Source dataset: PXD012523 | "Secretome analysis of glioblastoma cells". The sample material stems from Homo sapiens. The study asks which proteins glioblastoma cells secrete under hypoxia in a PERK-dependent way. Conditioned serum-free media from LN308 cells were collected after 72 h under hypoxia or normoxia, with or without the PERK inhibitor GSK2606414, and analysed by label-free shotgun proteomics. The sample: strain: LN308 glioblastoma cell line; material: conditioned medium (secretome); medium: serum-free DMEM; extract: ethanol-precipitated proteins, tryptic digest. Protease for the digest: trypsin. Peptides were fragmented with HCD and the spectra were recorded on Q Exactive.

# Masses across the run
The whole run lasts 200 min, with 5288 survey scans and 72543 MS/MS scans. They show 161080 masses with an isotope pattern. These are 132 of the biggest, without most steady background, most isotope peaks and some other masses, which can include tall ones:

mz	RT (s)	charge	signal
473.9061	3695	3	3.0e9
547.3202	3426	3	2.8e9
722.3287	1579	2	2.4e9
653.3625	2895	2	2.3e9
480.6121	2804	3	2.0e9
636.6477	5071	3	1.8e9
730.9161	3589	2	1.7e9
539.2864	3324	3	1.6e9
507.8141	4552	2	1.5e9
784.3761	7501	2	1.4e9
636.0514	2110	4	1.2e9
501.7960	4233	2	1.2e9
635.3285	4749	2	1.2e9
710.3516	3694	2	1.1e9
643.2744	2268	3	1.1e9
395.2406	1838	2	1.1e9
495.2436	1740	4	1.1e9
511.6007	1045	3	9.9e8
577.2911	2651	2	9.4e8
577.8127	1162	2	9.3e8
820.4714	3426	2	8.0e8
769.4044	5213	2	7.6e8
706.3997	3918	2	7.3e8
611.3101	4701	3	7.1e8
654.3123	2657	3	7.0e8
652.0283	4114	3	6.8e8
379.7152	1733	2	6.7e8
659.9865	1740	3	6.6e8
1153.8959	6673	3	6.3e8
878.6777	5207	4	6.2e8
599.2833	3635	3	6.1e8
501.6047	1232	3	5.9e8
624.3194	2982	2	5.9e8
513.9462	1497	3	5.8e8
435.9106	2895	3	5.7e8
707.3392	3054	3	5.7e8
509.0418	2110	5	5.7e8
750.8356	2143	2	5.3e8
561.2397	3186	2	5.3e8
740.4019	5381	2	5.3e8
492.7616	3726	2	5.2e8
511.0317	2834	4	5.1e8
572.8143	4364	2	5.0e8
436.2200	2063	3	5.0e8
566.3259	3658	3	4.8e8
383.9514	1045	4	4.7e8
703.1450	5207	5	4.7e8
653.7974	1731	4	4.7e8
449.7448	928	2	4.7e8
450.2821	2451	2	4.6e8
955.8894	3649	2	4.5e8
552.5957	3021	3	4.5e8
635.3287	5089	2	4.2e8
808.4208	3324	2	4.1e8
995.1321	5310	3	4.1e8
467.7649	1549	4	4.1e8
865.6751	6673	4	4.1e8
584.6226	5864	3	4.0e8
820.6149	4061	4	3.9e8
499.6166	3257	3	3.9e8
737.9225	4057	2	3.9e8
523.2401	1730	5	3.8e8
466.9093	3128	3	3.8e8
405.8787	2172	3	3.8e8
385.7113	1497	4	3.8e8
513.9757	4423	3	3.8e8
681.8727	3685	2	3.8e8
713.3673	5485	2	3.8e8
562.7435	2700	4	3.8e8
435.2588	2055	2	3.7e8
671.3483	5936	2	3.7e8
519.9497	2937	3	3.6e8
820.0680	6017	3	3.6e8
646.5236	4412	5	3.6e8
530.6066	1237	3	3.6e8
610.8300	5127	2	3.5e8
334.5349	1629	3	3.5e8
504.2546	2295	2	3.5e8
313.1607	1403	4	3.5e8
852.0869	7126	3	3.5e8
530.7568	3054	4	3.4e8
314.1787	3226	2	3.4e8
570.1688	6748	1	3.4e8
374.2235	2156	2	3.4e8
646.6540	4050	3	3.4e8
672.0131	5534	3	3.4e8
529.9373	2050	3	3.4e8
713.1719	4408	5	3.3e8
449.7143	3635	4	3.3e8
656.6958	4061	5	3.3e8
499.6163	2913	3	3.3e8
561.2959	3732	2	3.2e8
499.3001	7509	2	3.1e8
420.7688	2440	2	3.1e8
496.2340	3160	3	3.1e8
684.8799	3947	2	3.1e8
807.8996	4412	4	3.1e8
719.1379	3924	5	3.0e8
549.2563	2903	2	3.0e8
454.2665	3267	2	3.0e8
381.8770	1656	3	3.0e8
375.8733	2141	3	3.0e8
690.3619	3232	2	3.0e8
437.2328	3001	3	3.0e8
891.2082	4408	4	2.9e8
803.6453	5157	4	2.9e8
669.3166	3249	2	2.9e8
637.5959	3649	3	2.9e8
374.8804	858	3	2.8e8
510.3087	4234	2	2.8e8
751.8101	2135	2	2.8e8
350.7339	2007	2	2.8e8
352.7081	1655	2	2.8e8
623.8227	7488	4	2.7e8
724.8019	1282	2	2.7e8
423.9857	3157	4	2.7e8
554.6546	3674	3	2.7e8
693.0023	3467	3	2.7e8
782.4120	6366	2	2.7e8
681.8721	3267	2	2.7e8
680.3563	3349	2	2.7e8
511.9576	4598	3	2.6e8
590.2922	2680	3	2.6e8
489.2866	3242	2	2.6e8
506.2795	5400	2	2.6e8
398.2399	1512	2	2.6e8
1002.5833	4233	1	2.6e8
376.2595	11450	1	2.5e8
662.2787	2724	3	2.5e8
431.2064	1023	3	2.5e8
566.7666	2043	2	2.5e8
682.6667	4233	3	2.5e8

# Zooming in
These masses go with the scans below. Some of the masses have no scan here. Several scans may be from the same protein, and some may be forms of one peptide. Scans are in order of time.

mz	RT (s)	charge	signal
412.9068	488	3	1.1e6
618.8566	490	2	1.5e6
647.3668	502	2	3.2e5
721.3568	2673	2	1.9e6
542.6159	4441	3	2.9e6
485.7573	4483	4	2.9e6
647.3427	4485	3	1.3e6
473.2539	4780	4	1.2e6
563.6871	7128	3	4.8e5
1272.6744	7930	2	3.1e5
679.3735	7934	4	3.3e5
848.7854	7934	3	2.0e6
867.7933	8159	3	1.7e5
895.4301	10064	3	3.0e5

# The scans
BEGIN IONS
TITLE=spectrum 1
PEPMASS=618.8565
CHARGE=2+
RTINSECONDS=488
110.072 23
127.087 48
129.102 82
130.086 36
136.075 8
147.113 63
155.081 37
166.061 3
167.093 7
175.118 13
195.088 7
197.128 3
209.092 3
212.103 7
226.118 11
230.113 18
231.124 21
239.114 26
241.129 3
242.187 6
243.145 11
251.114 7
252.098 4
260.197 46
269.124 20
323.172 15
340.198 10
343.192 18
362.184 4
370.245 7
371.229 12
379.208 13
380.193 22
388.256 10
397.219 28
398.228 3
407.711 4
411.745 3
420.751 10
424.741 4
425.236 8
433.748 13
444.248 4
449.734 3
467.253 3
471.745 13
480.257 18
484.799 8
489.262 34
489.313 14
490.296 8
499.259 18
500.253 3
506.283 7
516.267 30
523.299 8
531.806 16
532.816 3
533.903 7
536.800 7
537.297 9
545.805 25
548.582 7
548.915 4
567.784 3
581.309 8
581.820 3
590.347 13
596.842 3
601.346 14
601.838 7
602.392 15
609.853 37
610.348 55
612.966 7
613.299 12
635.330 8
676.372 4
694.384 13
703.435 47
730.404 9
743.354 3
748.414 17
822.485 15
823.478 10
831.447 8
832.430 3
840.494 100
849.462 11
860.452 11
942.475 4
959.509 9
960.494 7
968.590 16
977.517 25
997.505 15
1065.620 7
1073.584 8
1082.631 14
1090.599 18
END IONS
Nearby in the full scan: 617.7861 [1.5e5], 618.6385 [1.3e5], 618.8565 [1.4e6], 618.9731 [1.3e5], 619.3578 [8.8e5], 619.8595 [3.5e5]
Likeliest peptide: GPNKHTLTQIK
Confidence: high, 99%
Protein: T-complex protein 1 subunit zeta (CCT6A, P40227)
Assigned peaks: 840.494 (y7), 129.102 (y1-H2O), 147.113 (y1), 610.348 (precursor-NH3²⁺), 127.087 (a2), 703.435 (y6), 260.197 (y2), 155.081 (b2), 609.853 (precursor-H2O²⁺), 130.086 (y1-NH3), 489.262 (b9²⁺), 516.267 (b5-H2O), 397.219 (b4), 239.114 (HT internal), 545.805 (b10²⁺), 977.517 (b9), 110.072 (imm. H), 380.193 (b4-NH3), 269.124 (b3), 230.113 (TQ internal), 480.257 (b9-H2O²⁺), 1090.599 (b10), 748.414 (b7), 968.590 (y8), 822.485 (y7-H2O), 602.392 (y5), 1082.631 (y9), 590.347 (y10²⁺), 379.208 (b4-H2O), 371.229 (y3-NH3), 849.462 (b8), 243.145 (NK internal), 340.198 (PNK internal), 420.751 (y7²⁺), 388.256 (y3), 959.509 (b9-H2O), 730.404 (b7-H2O), 831.447 (b8-H2O), 484.799 (y8²⁺), 425.236 (b8²⁺), 635.330 (b6), 1073.584 (b10-NH3), 251.114 (b3-H2O), 960.494 (b9-NH3), 370.245 (y3-H2O), 536.800 (b10-H2O²⁺), 212.103 (PN internal), 242.187 (y2-H2O), 252.098 (b3-NH3), 444.248 (TLTQ internal), 532.816 (y9-H2O²⁺), 241.129 (a3), 411.745 (y7-H2O²⁺), 832.430 (b8-NH3)

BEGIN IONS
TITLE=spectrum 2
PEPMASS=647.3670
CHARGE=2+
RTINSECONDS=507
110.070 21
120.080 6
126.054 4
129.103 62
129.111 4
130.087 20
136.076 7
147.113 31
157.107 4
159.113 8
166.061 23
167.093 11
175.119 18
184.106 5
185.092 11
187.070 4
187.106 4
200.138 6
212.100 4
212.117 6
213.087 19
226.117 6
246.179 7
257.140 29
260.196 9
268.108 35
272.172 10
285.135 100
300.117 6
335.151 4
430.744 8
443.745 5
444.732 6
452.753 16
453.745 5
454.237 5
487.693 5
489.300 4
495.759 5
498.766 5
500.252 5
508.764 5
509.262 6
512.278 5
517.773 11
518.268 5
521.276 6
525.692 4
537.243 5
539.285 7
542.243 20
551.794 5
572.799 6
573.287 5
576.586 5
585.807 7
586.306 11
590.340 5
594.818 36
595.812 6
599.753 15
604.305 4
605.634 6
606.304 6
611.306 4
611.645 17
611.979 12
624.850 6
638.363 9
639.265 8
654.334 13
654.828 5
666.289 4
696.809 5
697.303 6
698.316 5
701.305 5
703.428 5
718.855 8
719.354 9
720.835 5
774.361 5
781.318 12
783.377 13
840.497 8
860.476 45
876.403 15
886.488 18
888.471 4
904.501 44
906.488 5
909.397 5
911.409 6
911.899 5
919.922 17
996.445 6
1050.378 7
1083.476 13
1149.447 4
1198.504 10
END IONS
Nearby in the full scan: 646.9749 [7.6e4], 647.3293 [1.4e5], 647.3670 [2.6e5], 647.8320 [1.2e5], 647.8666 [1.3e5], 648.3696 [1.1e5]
Relative to scan 1, this peptide measures about 57.02 Da heavier. The peaks in common include scan 1's y1, y2, y6, y7 and y10²⁺. Moved by the same mass, divided by the ion's charge: that scan's b2 to 212.100, b4 to 454.237, b8 to 906.488, b8²⁺ to 453.745, b9²⁺ to 517.773.
Likeliest peptide: [Carbamidomethyl]-GPNKHTLTQIK
Confidence: medium, 75%
Other possibilities: anything else [very low, 25%]
Protein: T-complex protein 1 subunit zeta (CCT6A, P40227), if the peptide is right
Assigned peaks: 129.103 (y1-H2O), 147.113 (y1), 110.070 (imm. H), 130.087 (y1-NH3), 517.773 (b9²⁺), 260.196 (y2), 638.363 (precursor-H2O²⁺), 840.497 (y7), 509.262 (b9-NH3²⁺), 444.732 (b8-H2O²⁺), 453.745 (b8²⁺), 703.428 (y6), 573.287 (b5-H2O), 454.237 (b4), 906.488 (b8), 508.764 (b9-H2O²⁺), 184.106 (a2), 590.340 (y10²⁺), 888.471 (b8-H2O), 489.300 (y4), 212.100 (b2)

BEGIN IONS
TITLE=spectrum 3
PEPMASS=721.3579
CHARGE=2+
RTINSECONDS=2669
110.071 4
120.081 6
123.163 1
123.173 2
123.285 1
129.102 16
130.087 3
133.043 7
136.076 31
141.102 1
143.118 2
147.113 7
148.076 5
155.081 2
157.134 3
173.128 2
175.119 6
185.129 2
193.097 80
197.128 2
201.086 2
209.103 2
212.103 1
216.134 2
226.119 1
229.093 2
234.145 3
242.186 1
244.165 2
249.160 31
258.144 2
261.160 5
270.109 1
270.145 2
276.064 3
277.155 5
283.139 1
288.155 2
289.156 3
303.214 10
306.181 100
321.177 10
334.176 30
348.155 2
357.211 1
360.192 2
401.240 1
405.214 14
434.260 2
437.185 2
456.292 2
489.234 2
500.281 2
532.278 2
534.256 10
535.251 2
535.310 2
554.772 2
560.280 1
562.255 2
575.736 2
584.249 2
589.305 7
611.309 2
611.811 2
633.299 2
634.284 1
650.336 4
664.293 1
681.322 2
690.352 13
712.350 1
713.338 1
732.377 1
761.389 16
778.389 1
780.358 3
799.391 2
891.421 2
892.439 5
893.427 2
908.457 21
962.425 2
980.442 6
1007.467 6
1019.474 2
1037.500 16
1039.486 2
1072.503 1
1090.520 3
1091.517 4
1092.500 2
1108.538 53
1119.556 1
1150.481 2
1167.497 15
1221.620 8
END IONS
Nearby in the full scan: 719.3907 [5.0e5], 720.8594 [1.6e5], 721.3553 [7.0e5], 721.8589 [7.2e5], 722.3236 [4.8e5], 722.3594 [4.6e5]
Likeliest peptide: [Carbamidomethyl]-YLAEFATGNDRK
Confidence: medium, 80%
Other possibilities: anything else [very low, 20%]
Protein: 14-3-3 protein epsilon (YWHAE, P62258), if the peptide is right
Assigned peaks: 306.181 (a2), 193.097 (a1), 1108.538 (y10), 136.076 (imm. Y), 334.176 (b2), 908.457 (y8), 761.389 (y7), 129.102 (y1-H2O), 1037.500 (y9), 405.214 (b3), 690.352 (y6), 303.214 (y2), 534.256 (b4), 1221.620 (y11), 589.305 (y5), 147.113 (y1), 120.081 (imm. F), 1091.517 (y10-NH3), 157.134 (LA-CO internal), 130.087 (y1-NH3), 1090.520 (y10-H2O), 201.086 (AE internal), 348.155 (AEF internal), 554.772 (y10²⁺), 185.129 (LA internal), 611.811 (y11²⁺ M+1), 681.322 (b5), 611.309 (y11²⁺), 532.278 (y4), 712.350 (precursor-H2O²⁺)

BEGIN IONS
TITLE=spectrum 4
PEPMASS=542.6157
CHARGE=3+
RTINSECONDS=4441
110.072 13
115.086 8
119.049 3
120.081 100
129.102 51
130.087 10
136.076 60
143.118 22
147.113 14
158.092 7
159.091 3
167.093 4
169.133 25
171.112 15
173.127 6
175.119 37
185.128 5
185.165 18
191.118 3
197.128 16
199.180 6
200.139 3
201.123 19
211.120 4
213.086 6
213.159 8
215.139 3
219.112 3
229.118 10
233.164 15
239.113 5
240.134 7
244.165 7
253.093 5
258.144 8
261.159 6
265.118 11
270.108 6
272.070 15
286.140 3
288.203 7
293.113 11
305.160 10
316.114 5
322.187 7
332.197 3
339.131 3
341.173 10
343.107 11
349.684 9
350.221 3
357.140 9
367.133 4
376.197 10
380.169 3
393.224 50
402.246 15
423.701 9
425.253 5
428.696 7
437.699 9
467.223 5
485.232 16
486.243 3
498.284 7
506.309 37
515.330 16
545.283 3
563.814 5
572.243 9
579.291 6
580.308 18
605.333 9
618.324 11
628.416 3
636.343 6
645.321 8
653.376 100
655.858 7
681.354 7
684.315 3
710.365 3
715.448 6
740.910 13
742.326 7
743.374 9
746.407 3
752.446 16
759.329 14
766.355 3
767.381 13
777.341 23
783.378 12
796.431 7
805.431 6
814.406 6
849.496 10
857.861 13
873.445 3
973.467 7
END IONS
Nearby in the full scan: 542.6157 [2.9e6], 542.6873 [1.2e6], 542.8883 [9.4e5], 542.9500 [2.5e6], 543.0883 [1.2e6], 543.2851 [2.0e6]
Likeliest peptide: YEKPDGSPVFIAFR
Confidence: high, 99%
Protein: CD166 antigen (ALCAM, Q13740)
Assigned peaks: 653.376 (y5), 120.081 (imm. F), 136.076 (imm. Y), 393.224 (y3), 175.119 (y1), 506.309 (y4), 169.133 (PV-CO internal), 777.341 (b7), 752.446 (y6), 197.128 (PV internal), 233.164 (FI-CO internal), 759.329 (b7-H2O), 265.118 (a2), 293.113 (b2), 305.160 (y2-NH3), 849.496 (y7), 376.197 (y3-NH3), 437.699 (b8²⁺), 357.140 (PDGS internal), 258.144 (EK internal), 428.696 (b8-H2O²⁺), 973.467 (b9), 158.092 (y1-NH3), 322.187 (y2), 240.134 (EK-H2O internal), 270.108 (PDG internal), 213.086 (PD internal), 261.159 (FI internal), 185.128 (IA internal), 425.253 (y7²⁺), 219.112 (AF internal), 332.197 (FIA internal), 191.118 (AF-CO internal), 380.169 (b7-H2O²⁺)

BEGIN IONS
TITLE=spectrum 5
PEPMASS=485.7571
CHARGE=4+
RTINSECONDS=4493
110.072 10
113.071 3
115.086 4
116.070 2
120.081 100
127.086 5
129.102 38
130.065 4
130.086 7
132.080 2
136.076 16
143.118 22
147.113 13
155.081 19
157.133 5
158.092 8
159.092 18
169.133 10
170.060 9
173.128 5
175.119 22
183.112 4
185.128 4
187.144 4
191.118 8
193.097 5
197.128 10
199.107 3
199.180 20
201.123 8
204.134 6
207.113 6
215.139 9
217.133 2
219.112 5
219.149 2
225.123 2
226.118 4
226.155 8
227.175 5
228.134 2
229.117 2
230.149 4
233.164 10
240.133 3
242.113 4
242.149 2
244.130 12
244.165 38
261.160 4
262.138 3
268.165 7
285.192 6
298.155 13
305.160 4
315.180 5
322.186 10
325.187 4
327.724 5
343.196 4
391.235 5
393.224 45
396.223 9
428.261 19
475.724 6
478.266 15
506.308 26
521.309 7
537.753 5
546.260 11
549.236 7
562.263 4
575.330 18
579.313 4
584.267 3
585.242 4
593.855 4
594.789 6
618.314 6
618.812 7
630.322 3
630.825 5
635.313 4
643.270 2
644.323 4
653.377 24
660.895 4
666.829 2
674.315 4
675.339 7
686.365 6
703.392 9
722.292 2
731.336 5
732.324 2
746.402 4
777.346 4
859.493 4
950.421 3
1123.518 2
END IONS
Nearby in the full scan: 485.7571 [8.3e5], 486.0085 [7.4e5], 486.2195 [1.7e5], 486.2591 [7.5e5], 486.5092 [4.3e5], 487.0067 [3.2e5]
Against scan 4, the neutral mass is about 314.17 Da heavier. Recurring here: that scan's y1, y2, y3, y4 and y5. Moved by the same mass, divided by the ion's charge: scan 4's b8²⁺ to 594.789 (b10²⁺ here).
Likeliest peptide: WKYEKPDGSPVFIAFR
Confidence: high, 99%
Protein: CD166 antigen (ALCAM, Q13740)
Assigned peaks: 120.081 (imm. F), 393.224 (y3), 506.308 (y4), 653.377 (y5), 175.119 (y1), 159.092 (imm. W), 136.076 (imm. Y), 298.155 (b2-NH3), 546.260 (b9²⁺), 322.186 (y2), 158.092 (b2²⁺), 594.789 (b10²⁺), 315.180 (b2), 537.753 (b9-NH3²⁺), 305.160 (y2-NH3), 644.323 (b11²⁺), 242.113 (GSP internal), 635.313 (b11-H2O²⁺)

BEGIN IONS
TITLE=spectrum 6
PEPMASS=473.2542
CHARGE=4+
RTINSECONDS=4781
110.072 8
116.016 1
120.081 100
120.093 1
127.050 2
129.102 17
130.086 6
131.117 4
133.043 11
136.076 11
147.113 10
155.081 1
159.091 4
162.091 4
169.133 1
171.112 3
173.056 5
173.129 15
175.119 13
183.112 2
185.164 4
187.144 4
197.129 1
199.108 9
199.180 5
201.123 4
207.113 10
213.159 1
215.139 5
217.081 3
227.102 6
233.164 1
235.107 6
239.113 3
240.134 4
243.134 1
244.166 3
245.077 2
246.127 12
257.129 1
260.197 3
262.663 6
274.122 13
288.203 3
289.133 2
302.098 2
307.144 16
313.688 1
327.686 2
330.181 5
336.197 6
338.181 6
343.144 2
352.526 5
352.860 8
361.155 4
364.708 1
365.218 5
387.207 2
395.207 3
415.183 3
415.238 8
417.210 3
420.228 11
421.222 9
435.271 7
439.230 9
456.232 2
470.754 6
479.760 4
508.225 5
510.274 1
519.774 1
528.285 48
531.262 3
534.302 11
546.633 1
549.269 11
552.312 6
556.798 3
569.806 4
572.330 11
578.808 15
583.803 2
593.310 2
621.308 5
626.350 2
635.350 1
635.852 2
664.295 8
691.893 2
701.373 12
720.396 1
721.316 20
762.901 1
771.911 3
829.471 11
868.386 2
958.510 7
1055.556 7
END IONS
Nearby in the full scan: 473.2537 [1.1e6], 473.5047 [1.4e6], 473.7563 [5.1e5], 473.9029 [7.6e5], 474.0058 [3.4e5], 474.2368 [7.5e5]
Likeliest peptide: FSLC[Carbamidomethyl]ILTPEKEHFIR
Confidence: high, 99%
Protein: Myosin phosphatase Rho-interacting protein (MPRIP, Q6WCQ1)
Assigned peaks: 120.081 (imm. F), 528.285 (y8²⁺), 578.808 (y9²⁺), 175.119 (y1), 274.122 (LC[Carbamidomethyl] internal), 246.127 (LC[Carbamidomethyl]-CO internal), 701.373 (y5), 133.043 (imm. C(cam)), 829.471 (y6), 572.330 (y4), 207.113 (a2), 199.108 (TP internal), 110.072 (imm. H), 415.238 (y6²⁺), 1055.556 (y8), 958.510 (y7), 435.271 (y3), 227.102 (PE internal), 470.754 (y7-H2O²⁺), 235.107 (b2), 215.139 (LT internal), 352.526 (y8³⁺), 330.181 (b3-H2O), 508.225 (b4), 621.308 (b5), 187.144 (LT-CO internal), 479.760 (y7²⁺), 569.806 (y9-H2O²⁺), 361.155 (SLC[Carbamidomethyl] internal), 771.911 (y12²⁺), 171.112 (TP-CO internal), 288.203 (y2), 387.207 (LC[Carbamidomethyl]I internal), 626.350 (y10-H2O²⁺), 635.852 (y10²⁺ M+1), 343.144 (SLC[Carbamidomethyl]-H2O internal), 593.310 (a5), 691.893 (y11²⁺), 762.901 (y12-H2O²⁺), 635.350 (y10²⁺), 197.129 (LT-H2O internal), 519.774 (y8-NH3²⁺)
Probably co-isolated: SLHTLFGDELC[Carbamidomethyl]K (3+), giving 147.113 (y1), 201.123 (b2), 307.144 (y2), 338.181 (b3), 420.228 (y3), 439.230 (b4), 549.269 (y4), 552.312 (b5), 664.295 (y5), 721.316 (y6), 868.386 (y7)

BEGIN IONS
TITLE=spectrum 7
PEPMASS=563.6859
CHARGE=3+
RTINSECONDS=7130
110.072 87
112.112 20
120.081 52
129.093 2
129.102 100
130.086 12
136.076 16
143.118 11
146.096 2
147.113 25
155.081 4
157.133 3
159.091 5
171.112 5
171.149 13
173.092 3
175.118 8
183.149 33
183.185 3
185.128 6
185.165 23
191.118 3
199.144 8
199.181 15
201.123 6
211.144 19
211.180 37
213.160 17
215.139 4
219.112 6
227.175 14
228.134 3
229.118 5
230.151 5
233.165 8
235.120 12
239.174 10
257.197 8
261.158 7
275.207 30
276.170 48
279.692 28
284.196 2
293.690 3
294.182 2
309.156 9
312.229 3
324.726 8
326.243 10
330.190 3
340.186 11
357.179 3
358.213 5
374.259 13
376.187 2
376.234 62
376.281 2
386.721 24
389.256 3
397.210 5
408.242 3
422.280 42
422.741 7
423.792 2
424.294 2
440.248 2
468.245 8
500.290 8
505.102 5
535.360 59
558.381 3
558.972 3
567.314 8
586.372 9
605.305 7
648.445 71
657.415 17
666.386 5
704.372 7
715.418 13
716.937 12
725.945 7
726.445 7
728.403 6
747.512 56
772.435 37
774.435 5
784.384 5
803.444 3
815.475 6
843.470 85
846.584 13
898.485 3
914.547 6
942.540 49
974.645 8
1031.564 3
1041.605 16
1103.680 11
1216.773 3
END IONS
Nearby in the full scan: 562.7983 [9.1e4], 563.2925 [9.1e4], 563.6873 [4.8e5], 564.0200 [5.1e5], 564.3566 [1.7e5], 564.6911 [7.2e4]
Likeliest peptide: [Delta:H(2)C(2)]-VLHPLEGAVVIIFKK
Confidence: medium, 80%
Other possibilities: anything else [very low, 20%]
Protein: CD166 antigen (ALCAM, Q13740), if the peptide is right
Assigned peaks: 129.102 (y1-H2O), 110.072 (imm. H), 843.470 (b8), 648.445 (y5), 376.234 (b3), 535.360 (y4), 747.512 (y6), 120.081 (imm. F), 942.540 (b9), 276.170 (FK internal), 422.280 (y3), 772.435 (b7), 211.180 (a2), 183.149 (PL-CO internal), 275.207 (y2), 147.113 (y1), 386.721 (b7²⁺), 185.165 (VI-CO internal), 211.144 (PL internal), 657.415 (y12²⁺), 213.160 (VI internal), 1041.605 (b10), 199.181 (II-CO internal), 227.175 (II internal), 846.584 (y7), 715.418 (b6), 171.149 (VV-CO internal), 374.259 (y6²⁺), 130.086 (y1-NH3), 716.937 (y13-H2O²⁺), 235.120 (HP internal), 1103.680 (y10), 143.118 (AV-CO internal), 340.186 (PLE internal), 239.174 (b2), 326.243 (VII internal), 586.372 (b5), 974.645 (y9), 468.245 (PLEGA internal), 324.726 (y5²⁺), 567.314 (PLEGAV internal), 257.197 (y2-H2O), 233.165 (IF-CO internal), 199.144 (VV internal), 261.158 (IF internal), 726.445 (y13²⁺ M+1), 725.945 (y13²⁺), 815.475 (a8), 914.547 (a9), 358.213 (b6²⁺), 397.210 (PLEG internal), 171.112 (AV internal), 389.256 (IFK internal), 312.229 (VVI internal), 228.134 (GAV internal), 1216.773 (y11), 357.179 (EGAV internal), 293.690 (b5²⁺), 424.294 (y7²⁺ M+1), 423.792 (y7²⁺)

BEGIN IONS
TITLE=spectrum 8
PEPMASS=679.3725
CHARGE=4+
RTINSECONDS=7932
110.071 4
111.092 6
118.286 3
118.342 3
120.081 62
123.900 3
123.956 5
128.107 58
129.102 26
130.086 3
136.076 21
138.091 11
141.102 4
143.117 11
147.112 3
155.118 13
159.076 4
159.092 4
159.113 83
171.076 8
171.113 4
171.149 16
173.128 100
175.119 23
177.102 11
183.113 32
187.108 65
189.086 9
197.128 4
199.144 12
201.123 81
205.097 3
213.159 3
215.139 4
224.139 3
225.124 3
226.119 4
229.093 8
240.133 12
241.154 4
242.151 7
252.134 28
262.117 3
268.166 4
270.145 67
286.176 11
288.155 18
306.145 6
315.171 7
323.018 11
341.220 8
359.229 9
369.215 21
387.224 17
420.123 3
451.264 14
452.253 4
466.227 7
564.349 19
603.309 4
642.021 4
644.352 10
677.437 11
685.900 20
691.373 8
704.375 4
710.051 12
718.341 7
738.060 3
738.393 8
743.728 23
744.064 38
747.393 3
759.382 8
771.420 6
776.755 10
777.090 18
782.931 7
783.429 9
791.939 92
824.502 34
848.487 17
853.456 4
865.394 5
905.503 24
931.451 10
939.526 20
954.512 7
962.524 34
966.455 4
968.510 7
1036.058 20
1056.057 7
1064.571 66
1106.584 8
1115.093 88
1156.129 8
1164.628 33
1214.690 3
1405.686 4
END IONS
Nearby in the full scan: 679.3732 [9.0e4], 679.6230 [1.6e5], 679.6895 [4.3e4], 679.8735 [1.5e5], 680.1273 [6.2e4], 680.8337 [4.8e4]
Likeliest peptide: VTSVVTGFNNLPDRFKDFLLYLR
Confidence: high, 99%
Protein: N-acetyllactosaminide beta-1,3-N-acetylglucosaminyltransferase 2 (B3GNT2, Q9NY97)
Assigned peaks: 173.128 (a2), 791.939 (y12²⁺), 1115.093 (y18²⁺), 159.113 (SV-CO internal), 201.123 (b2), 270.145 (b3-H2O), 1064.571 (y17²⁺), 187.108 (SV internal), 120.081 (imm. F), 744.064 (y18³⁺ M+1), 824.502 (y6), 962.524 (y15²⁺), 1164.628 (y19²⁺), 183.113 (b2-H2O), 905.503 (y14²⁺), 743.728 (y18³⁺), 175.119 (y1), 369.215 (b4-H2O), 136.076 (imm. Y), 1036.058 (y16²⁺), 939.526 (y7), 685.900 (y10²⁺), 564.349 (y4), 288.155 (b3), 777.090 (y19³⁺ M+1), 848.487 (y13²⁺), 387.224 (b4), 171.149 (VV-CO internal), 451.264 (y3), 710.051 (y17³⁺), 199.144 (VV internal), 677.437 (y5), 177.102 (GF-CO internal), 286.176 (SVV internal), 644.352 (PDRFK internal), 776.755 (y19³⁺), 783.429 (y12-NH3²⁺), 359.229 (a4), 189.086 (TS internal), 1106.584 (y18-NH3²⁺), 171.076 (TS-H2O internal), 759.382 (PDRFKD internal), 229.093 (NN internal), 1056.057 (y17-NH3²⁺), 782.931 (y12-H2O²⁺), 306.145 (TGF internal), 268.166 (SVV-H2O internal), 159.076 (TG internal), 642.021 (y15³⁺), 205.097 (GF internal), 1214.690 (y9), 262.117 (FN internal)

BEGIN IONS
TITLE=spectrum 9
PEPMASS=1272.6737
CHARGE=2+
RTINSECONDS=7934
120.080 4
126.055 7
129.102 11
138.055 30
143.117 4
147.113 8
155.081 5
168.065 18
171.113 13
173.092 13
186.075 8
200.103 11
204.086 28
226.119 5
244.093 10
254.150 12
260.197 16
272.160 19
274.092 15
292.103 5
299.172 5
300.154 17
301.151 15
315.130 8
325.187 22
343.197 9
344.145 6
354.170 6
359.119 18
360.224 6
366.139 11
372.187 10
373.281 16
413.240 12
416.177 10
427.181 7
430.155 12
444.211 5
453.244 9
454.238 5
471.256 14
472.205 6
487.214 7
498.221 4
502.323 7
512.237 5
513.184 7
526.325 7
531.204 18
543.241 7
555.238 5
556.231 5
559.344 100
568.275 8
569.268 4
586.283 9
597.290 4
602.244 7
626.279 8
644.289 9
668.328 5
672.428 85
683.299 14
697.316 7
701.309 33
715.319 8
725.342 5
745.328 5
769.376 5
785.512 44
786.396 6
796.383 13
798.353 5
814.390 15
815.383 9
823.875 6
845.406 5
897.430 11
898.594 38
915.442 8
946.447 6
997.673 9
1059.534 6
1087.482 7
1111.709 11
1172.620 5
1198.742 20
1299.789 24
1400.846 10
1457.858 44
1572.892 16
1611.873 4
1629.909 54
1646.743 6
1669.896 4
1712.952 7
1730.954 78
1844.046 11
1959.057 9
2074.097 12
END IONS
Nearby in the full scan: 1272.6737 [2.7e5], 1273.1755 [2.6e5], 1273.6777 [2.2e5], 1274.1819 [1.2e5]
Likeliest peptide: VATAQDDITGDGTTSNVLIIGELLK
Confidence: high, 99%
Protein: T-complex protein 1 subunit zeta (CCT6A, P40227)
Assigned peaks: 559.344 (y5), 672.428 (y6), 1730.954 (y17), 1629.909 (y16), 1457.858 (y14), 785.512 (y7), 898.594 (y8), 701.309 (b7), 1299.789 (y12), 325.187 (b4-H2O), 1198.742 (y11), 272.160 (b3), 359.119 (QDD internal), 300.154 (IGE internal), 260.197 (y2), 1572.892 (y15), 373.281 (y3), 301.151 (TAQ internal), 814.390 (b8), 683.299 (b7-H2O), 471.256 (b5), 173.092 (AT internal), 171.113 (b2), 796.383 (b8-H2O), 254.150 (b3-H2O), 2074.097 (y20), 413.240 (IIGE internal), 430.155 (AQDD internal), 129.102 (y1-H2O), 200.103 (AQ internal), 897.430 (b9-H2O), 1844.046 (y18), 1111.709 (y10), 372.187 (ATAQ internal), 1400.846 (y13), 416.177 (TAQD internal), 244.093 (QD internal), 1959.057 (y19), 997.673 (y9), 343.197 (b4), 586.283 (b6), 453.244 (b5-H2O), 915.442 (b9), 315.130 (AQD internal), 147.113 (y1), 568.275 (b6-H2O), 502.323 (y4), 1712.952 (y17-H2O), 1087.482 (b11), 344.145 (DDI internal), 786.396 (a8), 1646.743 (b17), 472.205 (QDDI internal), 155.081 (AT-H2O internal), 143.117 (a2)

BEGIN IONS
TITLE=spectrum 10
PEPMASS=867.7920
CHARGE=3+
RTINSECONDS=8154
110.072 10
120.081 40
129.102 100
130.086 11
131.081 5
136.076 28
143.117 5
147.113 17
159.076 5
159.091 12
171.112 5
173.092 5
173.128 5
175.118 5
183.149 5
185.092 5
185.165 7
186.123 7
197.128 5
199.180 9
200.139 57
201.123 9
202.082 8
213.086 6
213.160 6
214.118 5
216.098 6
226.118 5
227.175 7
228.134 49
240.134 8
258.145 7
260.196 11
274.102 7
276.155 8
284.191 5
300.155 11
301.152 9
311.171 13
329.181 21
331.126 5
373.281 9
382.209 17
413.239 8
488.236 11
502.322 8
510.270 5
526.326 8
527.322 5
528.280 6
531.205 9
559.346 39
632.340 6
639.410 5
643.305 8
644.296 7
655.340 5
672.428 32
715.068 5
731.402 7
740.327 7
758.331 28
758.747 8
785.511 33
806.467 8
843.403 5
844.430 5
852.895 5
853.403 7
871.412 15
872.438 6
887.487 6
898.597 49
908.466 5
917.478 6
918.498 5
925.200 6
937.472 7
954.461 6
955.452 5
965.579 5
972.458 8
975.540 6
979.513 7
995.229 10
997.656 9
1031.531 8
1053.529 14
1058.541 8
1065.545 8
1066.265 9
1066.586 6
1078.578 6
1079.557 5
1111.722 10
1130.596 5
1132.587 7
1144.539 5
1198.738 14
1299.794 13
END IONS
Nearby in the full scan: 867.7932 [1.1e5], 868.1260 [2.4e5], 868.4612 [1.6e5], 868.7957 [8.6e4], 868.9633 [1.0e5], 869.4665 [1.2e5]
Compared with scan 9, this peptide measures about 57.02 Da heavier. The peaks in common include scan 9's y4, y5, y6, y7, y8, y9, y11 and y12. Moved by the same mass: scan 9's b2 to 228.134, b3 to 329.181, b5 to 528.280, b6 to 643.305, b7 to 758.331.
Likeliest peptide: [Carbamidomethyl]-VATAQDDITGDGTTSNVLIIGELLK
Confidence: medium, 70%
Other possibilities: anything else [very low, 30%]
Protein: T-complex protein 1 subunit zeta (CCT6A, P40227), if the peptide is right
Assigned peaks: 129.102 (a1), 200.139 (a2), 898.597 (y8), 228.134 (b2), 559.346 (y5), 785.511 (y7), 672.428 (y6), 758.331 (b7), 329.181 (b3), 147.113 (y1), 382.209 (b4-H2O), 871.412 (b8), 1198.738 (y11), 1299.794 (y12), 311.171 (b3-H2O), 300.155 (IGE internal), 130.086 (y1-NH3), 260.196 (y2), 997.656 (y9), 373.281 (y3), 301.152 (TAQ internal), 199.180 (LI-CO internal), 413.239 (IIGE internal), 972.458 (b9), 502.322 (y4), 643.305 (b6), 202.082 (SN internal), 853.403 (b8-H2O), 740.327 (b7-H2O), 186.123 (NV-CO internal), 274.102 (TGD internal), 227.175 (LI internal), 185.165 (VL-CO internal), 528.280 (b5), 213.160 (VL internal), 954.461 (b9-H2O), 171.112 (IG internal), 173.092 (AT internal), 331.126 (TGDG internal), 510.270 (b5-H2O), 143.117 (IG-CO internal), 159.076 (TG internal), 214.118 (NV internal), 131.081 (TG-CO internal)

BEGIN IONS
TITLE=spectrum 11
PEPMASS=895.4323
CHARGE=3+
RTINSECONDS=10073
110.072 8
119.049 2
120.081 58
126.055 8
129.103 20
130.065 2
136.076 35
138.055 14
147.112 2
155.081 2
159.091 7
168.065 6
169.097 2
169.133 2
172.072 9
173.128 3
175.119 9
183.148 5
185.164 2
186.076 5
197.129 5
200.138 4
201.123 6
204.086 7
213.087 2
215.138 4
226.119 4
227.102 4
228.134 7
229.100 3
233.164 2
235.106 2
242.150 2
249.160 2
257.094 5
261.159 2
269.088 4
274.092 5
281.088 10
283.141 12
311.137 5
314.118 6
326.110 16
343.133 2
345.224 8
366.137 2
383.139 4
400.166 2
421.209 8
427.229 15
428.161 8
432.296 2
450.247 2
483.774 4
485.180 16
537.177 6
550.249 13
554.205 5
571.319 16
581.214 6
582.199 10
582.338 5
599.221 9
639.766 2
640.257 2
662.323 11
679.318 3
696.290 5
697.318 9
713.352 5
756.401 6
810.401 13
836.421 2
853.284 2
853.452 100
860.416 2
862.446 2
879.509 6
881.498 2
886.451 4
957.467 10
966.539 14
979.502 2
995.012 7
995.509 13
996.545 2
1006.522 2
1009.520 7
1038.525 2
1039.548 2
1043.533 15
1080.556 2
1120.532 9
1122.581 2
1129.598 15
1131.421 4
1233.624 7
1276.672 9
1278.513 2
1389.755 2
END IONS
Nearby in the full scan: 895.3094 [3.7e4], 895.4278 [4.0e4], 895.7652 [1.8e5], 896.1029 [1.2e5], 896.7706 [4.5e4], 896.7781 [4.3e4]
Likeliest peptide: C[Pyro-carbamidomethyl]LGNGNPPPEEFLFYLPGQPEGIR
Confidence: medium, 75%
Other possibilities: anything else [very low, 25%]
Protein: CD166 antigen (ALCAM, Q13740), if the peptide is right
Assigned peaks: 853.452 (y8), 120.081 (imm. F), 136.076 (imm. Y), 485.180 (b5), 571.319 (y5), 427.229 (y8²⁺), 1043.533 (y18²⁺), 1129.598 (y10), 966.539 (y9), 995.509 (y17²⁺ M+1), 550.249 (PPPEE internal), 283.141 (PGQ internal), 582.199 (b6-NH3), 599.221 (b6), 1276.672 (y11), 172.072 (GN internal), 175.119 (y1), 697.318 (PPPEEF internal), 428.161 (b4), 421.209 (PPPE internal), 345.224 (y3), 995.012 (y17²⁺), 756.401 (y7), 581.214 (b6-H2O), 314.118 (b3), 257.094 (b2), 311.137 (FY internal), 713.352 (PPEEFL internal), 483.774 (y9²⁺), 226.119 (QP internal), 227.102 (PE internal), 229.100 (a2), 261.159 (FL internal), 1278.513 (b12-NH3), 400.166 (a4), 233.164 (FL-CO internal), 343.133 (GNGN internal), 155.081 (PG internal), 1389.755 (y12), 836.421 (y8-NH3)

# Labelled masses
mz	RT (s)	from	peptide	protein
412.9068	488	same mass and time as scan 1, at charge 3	GPNKHTLTQIK	CCT6A
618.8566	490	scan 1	GPNKHTLTQIK	CCT6A
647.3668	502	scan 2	[Carbamidomethyl]-GPNKHTLTQIK (uncertain)	CCT6A, if the peptide is right
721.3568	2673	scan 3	[Carbamidomethyl]-YLAEFATGNDRK (uncertain)	YWHAE, if the peptide is right
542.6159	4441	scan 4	YEKPDGSPVFIAFR	ALCAM
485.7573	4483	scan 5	WKYEKPDGSPVFIAFR	ALCAM
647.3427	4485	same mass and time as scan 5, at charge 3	WKYEKPDGSPVFIAFR	ALCAM
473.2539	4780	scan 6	FSLC[Carbamidomethyl]ILTPEKEHFIR	MPRIP
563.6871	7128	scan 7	[Delta:H(2)C(2)]-VLHPLEGAVVIIFKK (uncertain)	ALCAM, if the peptide is right
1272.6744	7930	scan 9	VATAQDDITGDGTTSNVLIIGELLK	CCT6A
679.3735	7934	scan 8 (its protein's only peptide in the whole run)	VTSVVTGFNNLPDRFKDFLLYLR	B3GNT2 (rests on one peptide)
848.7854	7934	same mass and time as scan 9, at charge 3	VATAQDDITGDGTTSNVLIIGELLK	CCT6A
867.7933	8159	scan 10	[Carbamidomethyl]-VATAQDDITGDGTTSNVLIIGELLK (uncertain)	CCT6A, if the peptide is right
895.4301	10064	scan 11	C[Pyro-carbamidomethyl]LGNGNPPPEEFLFYLPGQPEGIR (uncertain)	ALCAM, if the peptide is right

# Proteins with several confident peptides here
- Scans 1 and 9: 2 peptides of T-complex protein 1 subunit zeta (CCT6A, P40227). These scans cover residues 80-104 and 378-388 of its 531 residues. Scans 2 and 10 may belong here too.
- Scans 4 and 5: 2 peptides of CD166 antigen (ALCAM, Q13740). These scans cover residues 56-71 of its 583 residues. Scans 7 and 11 may belong here too.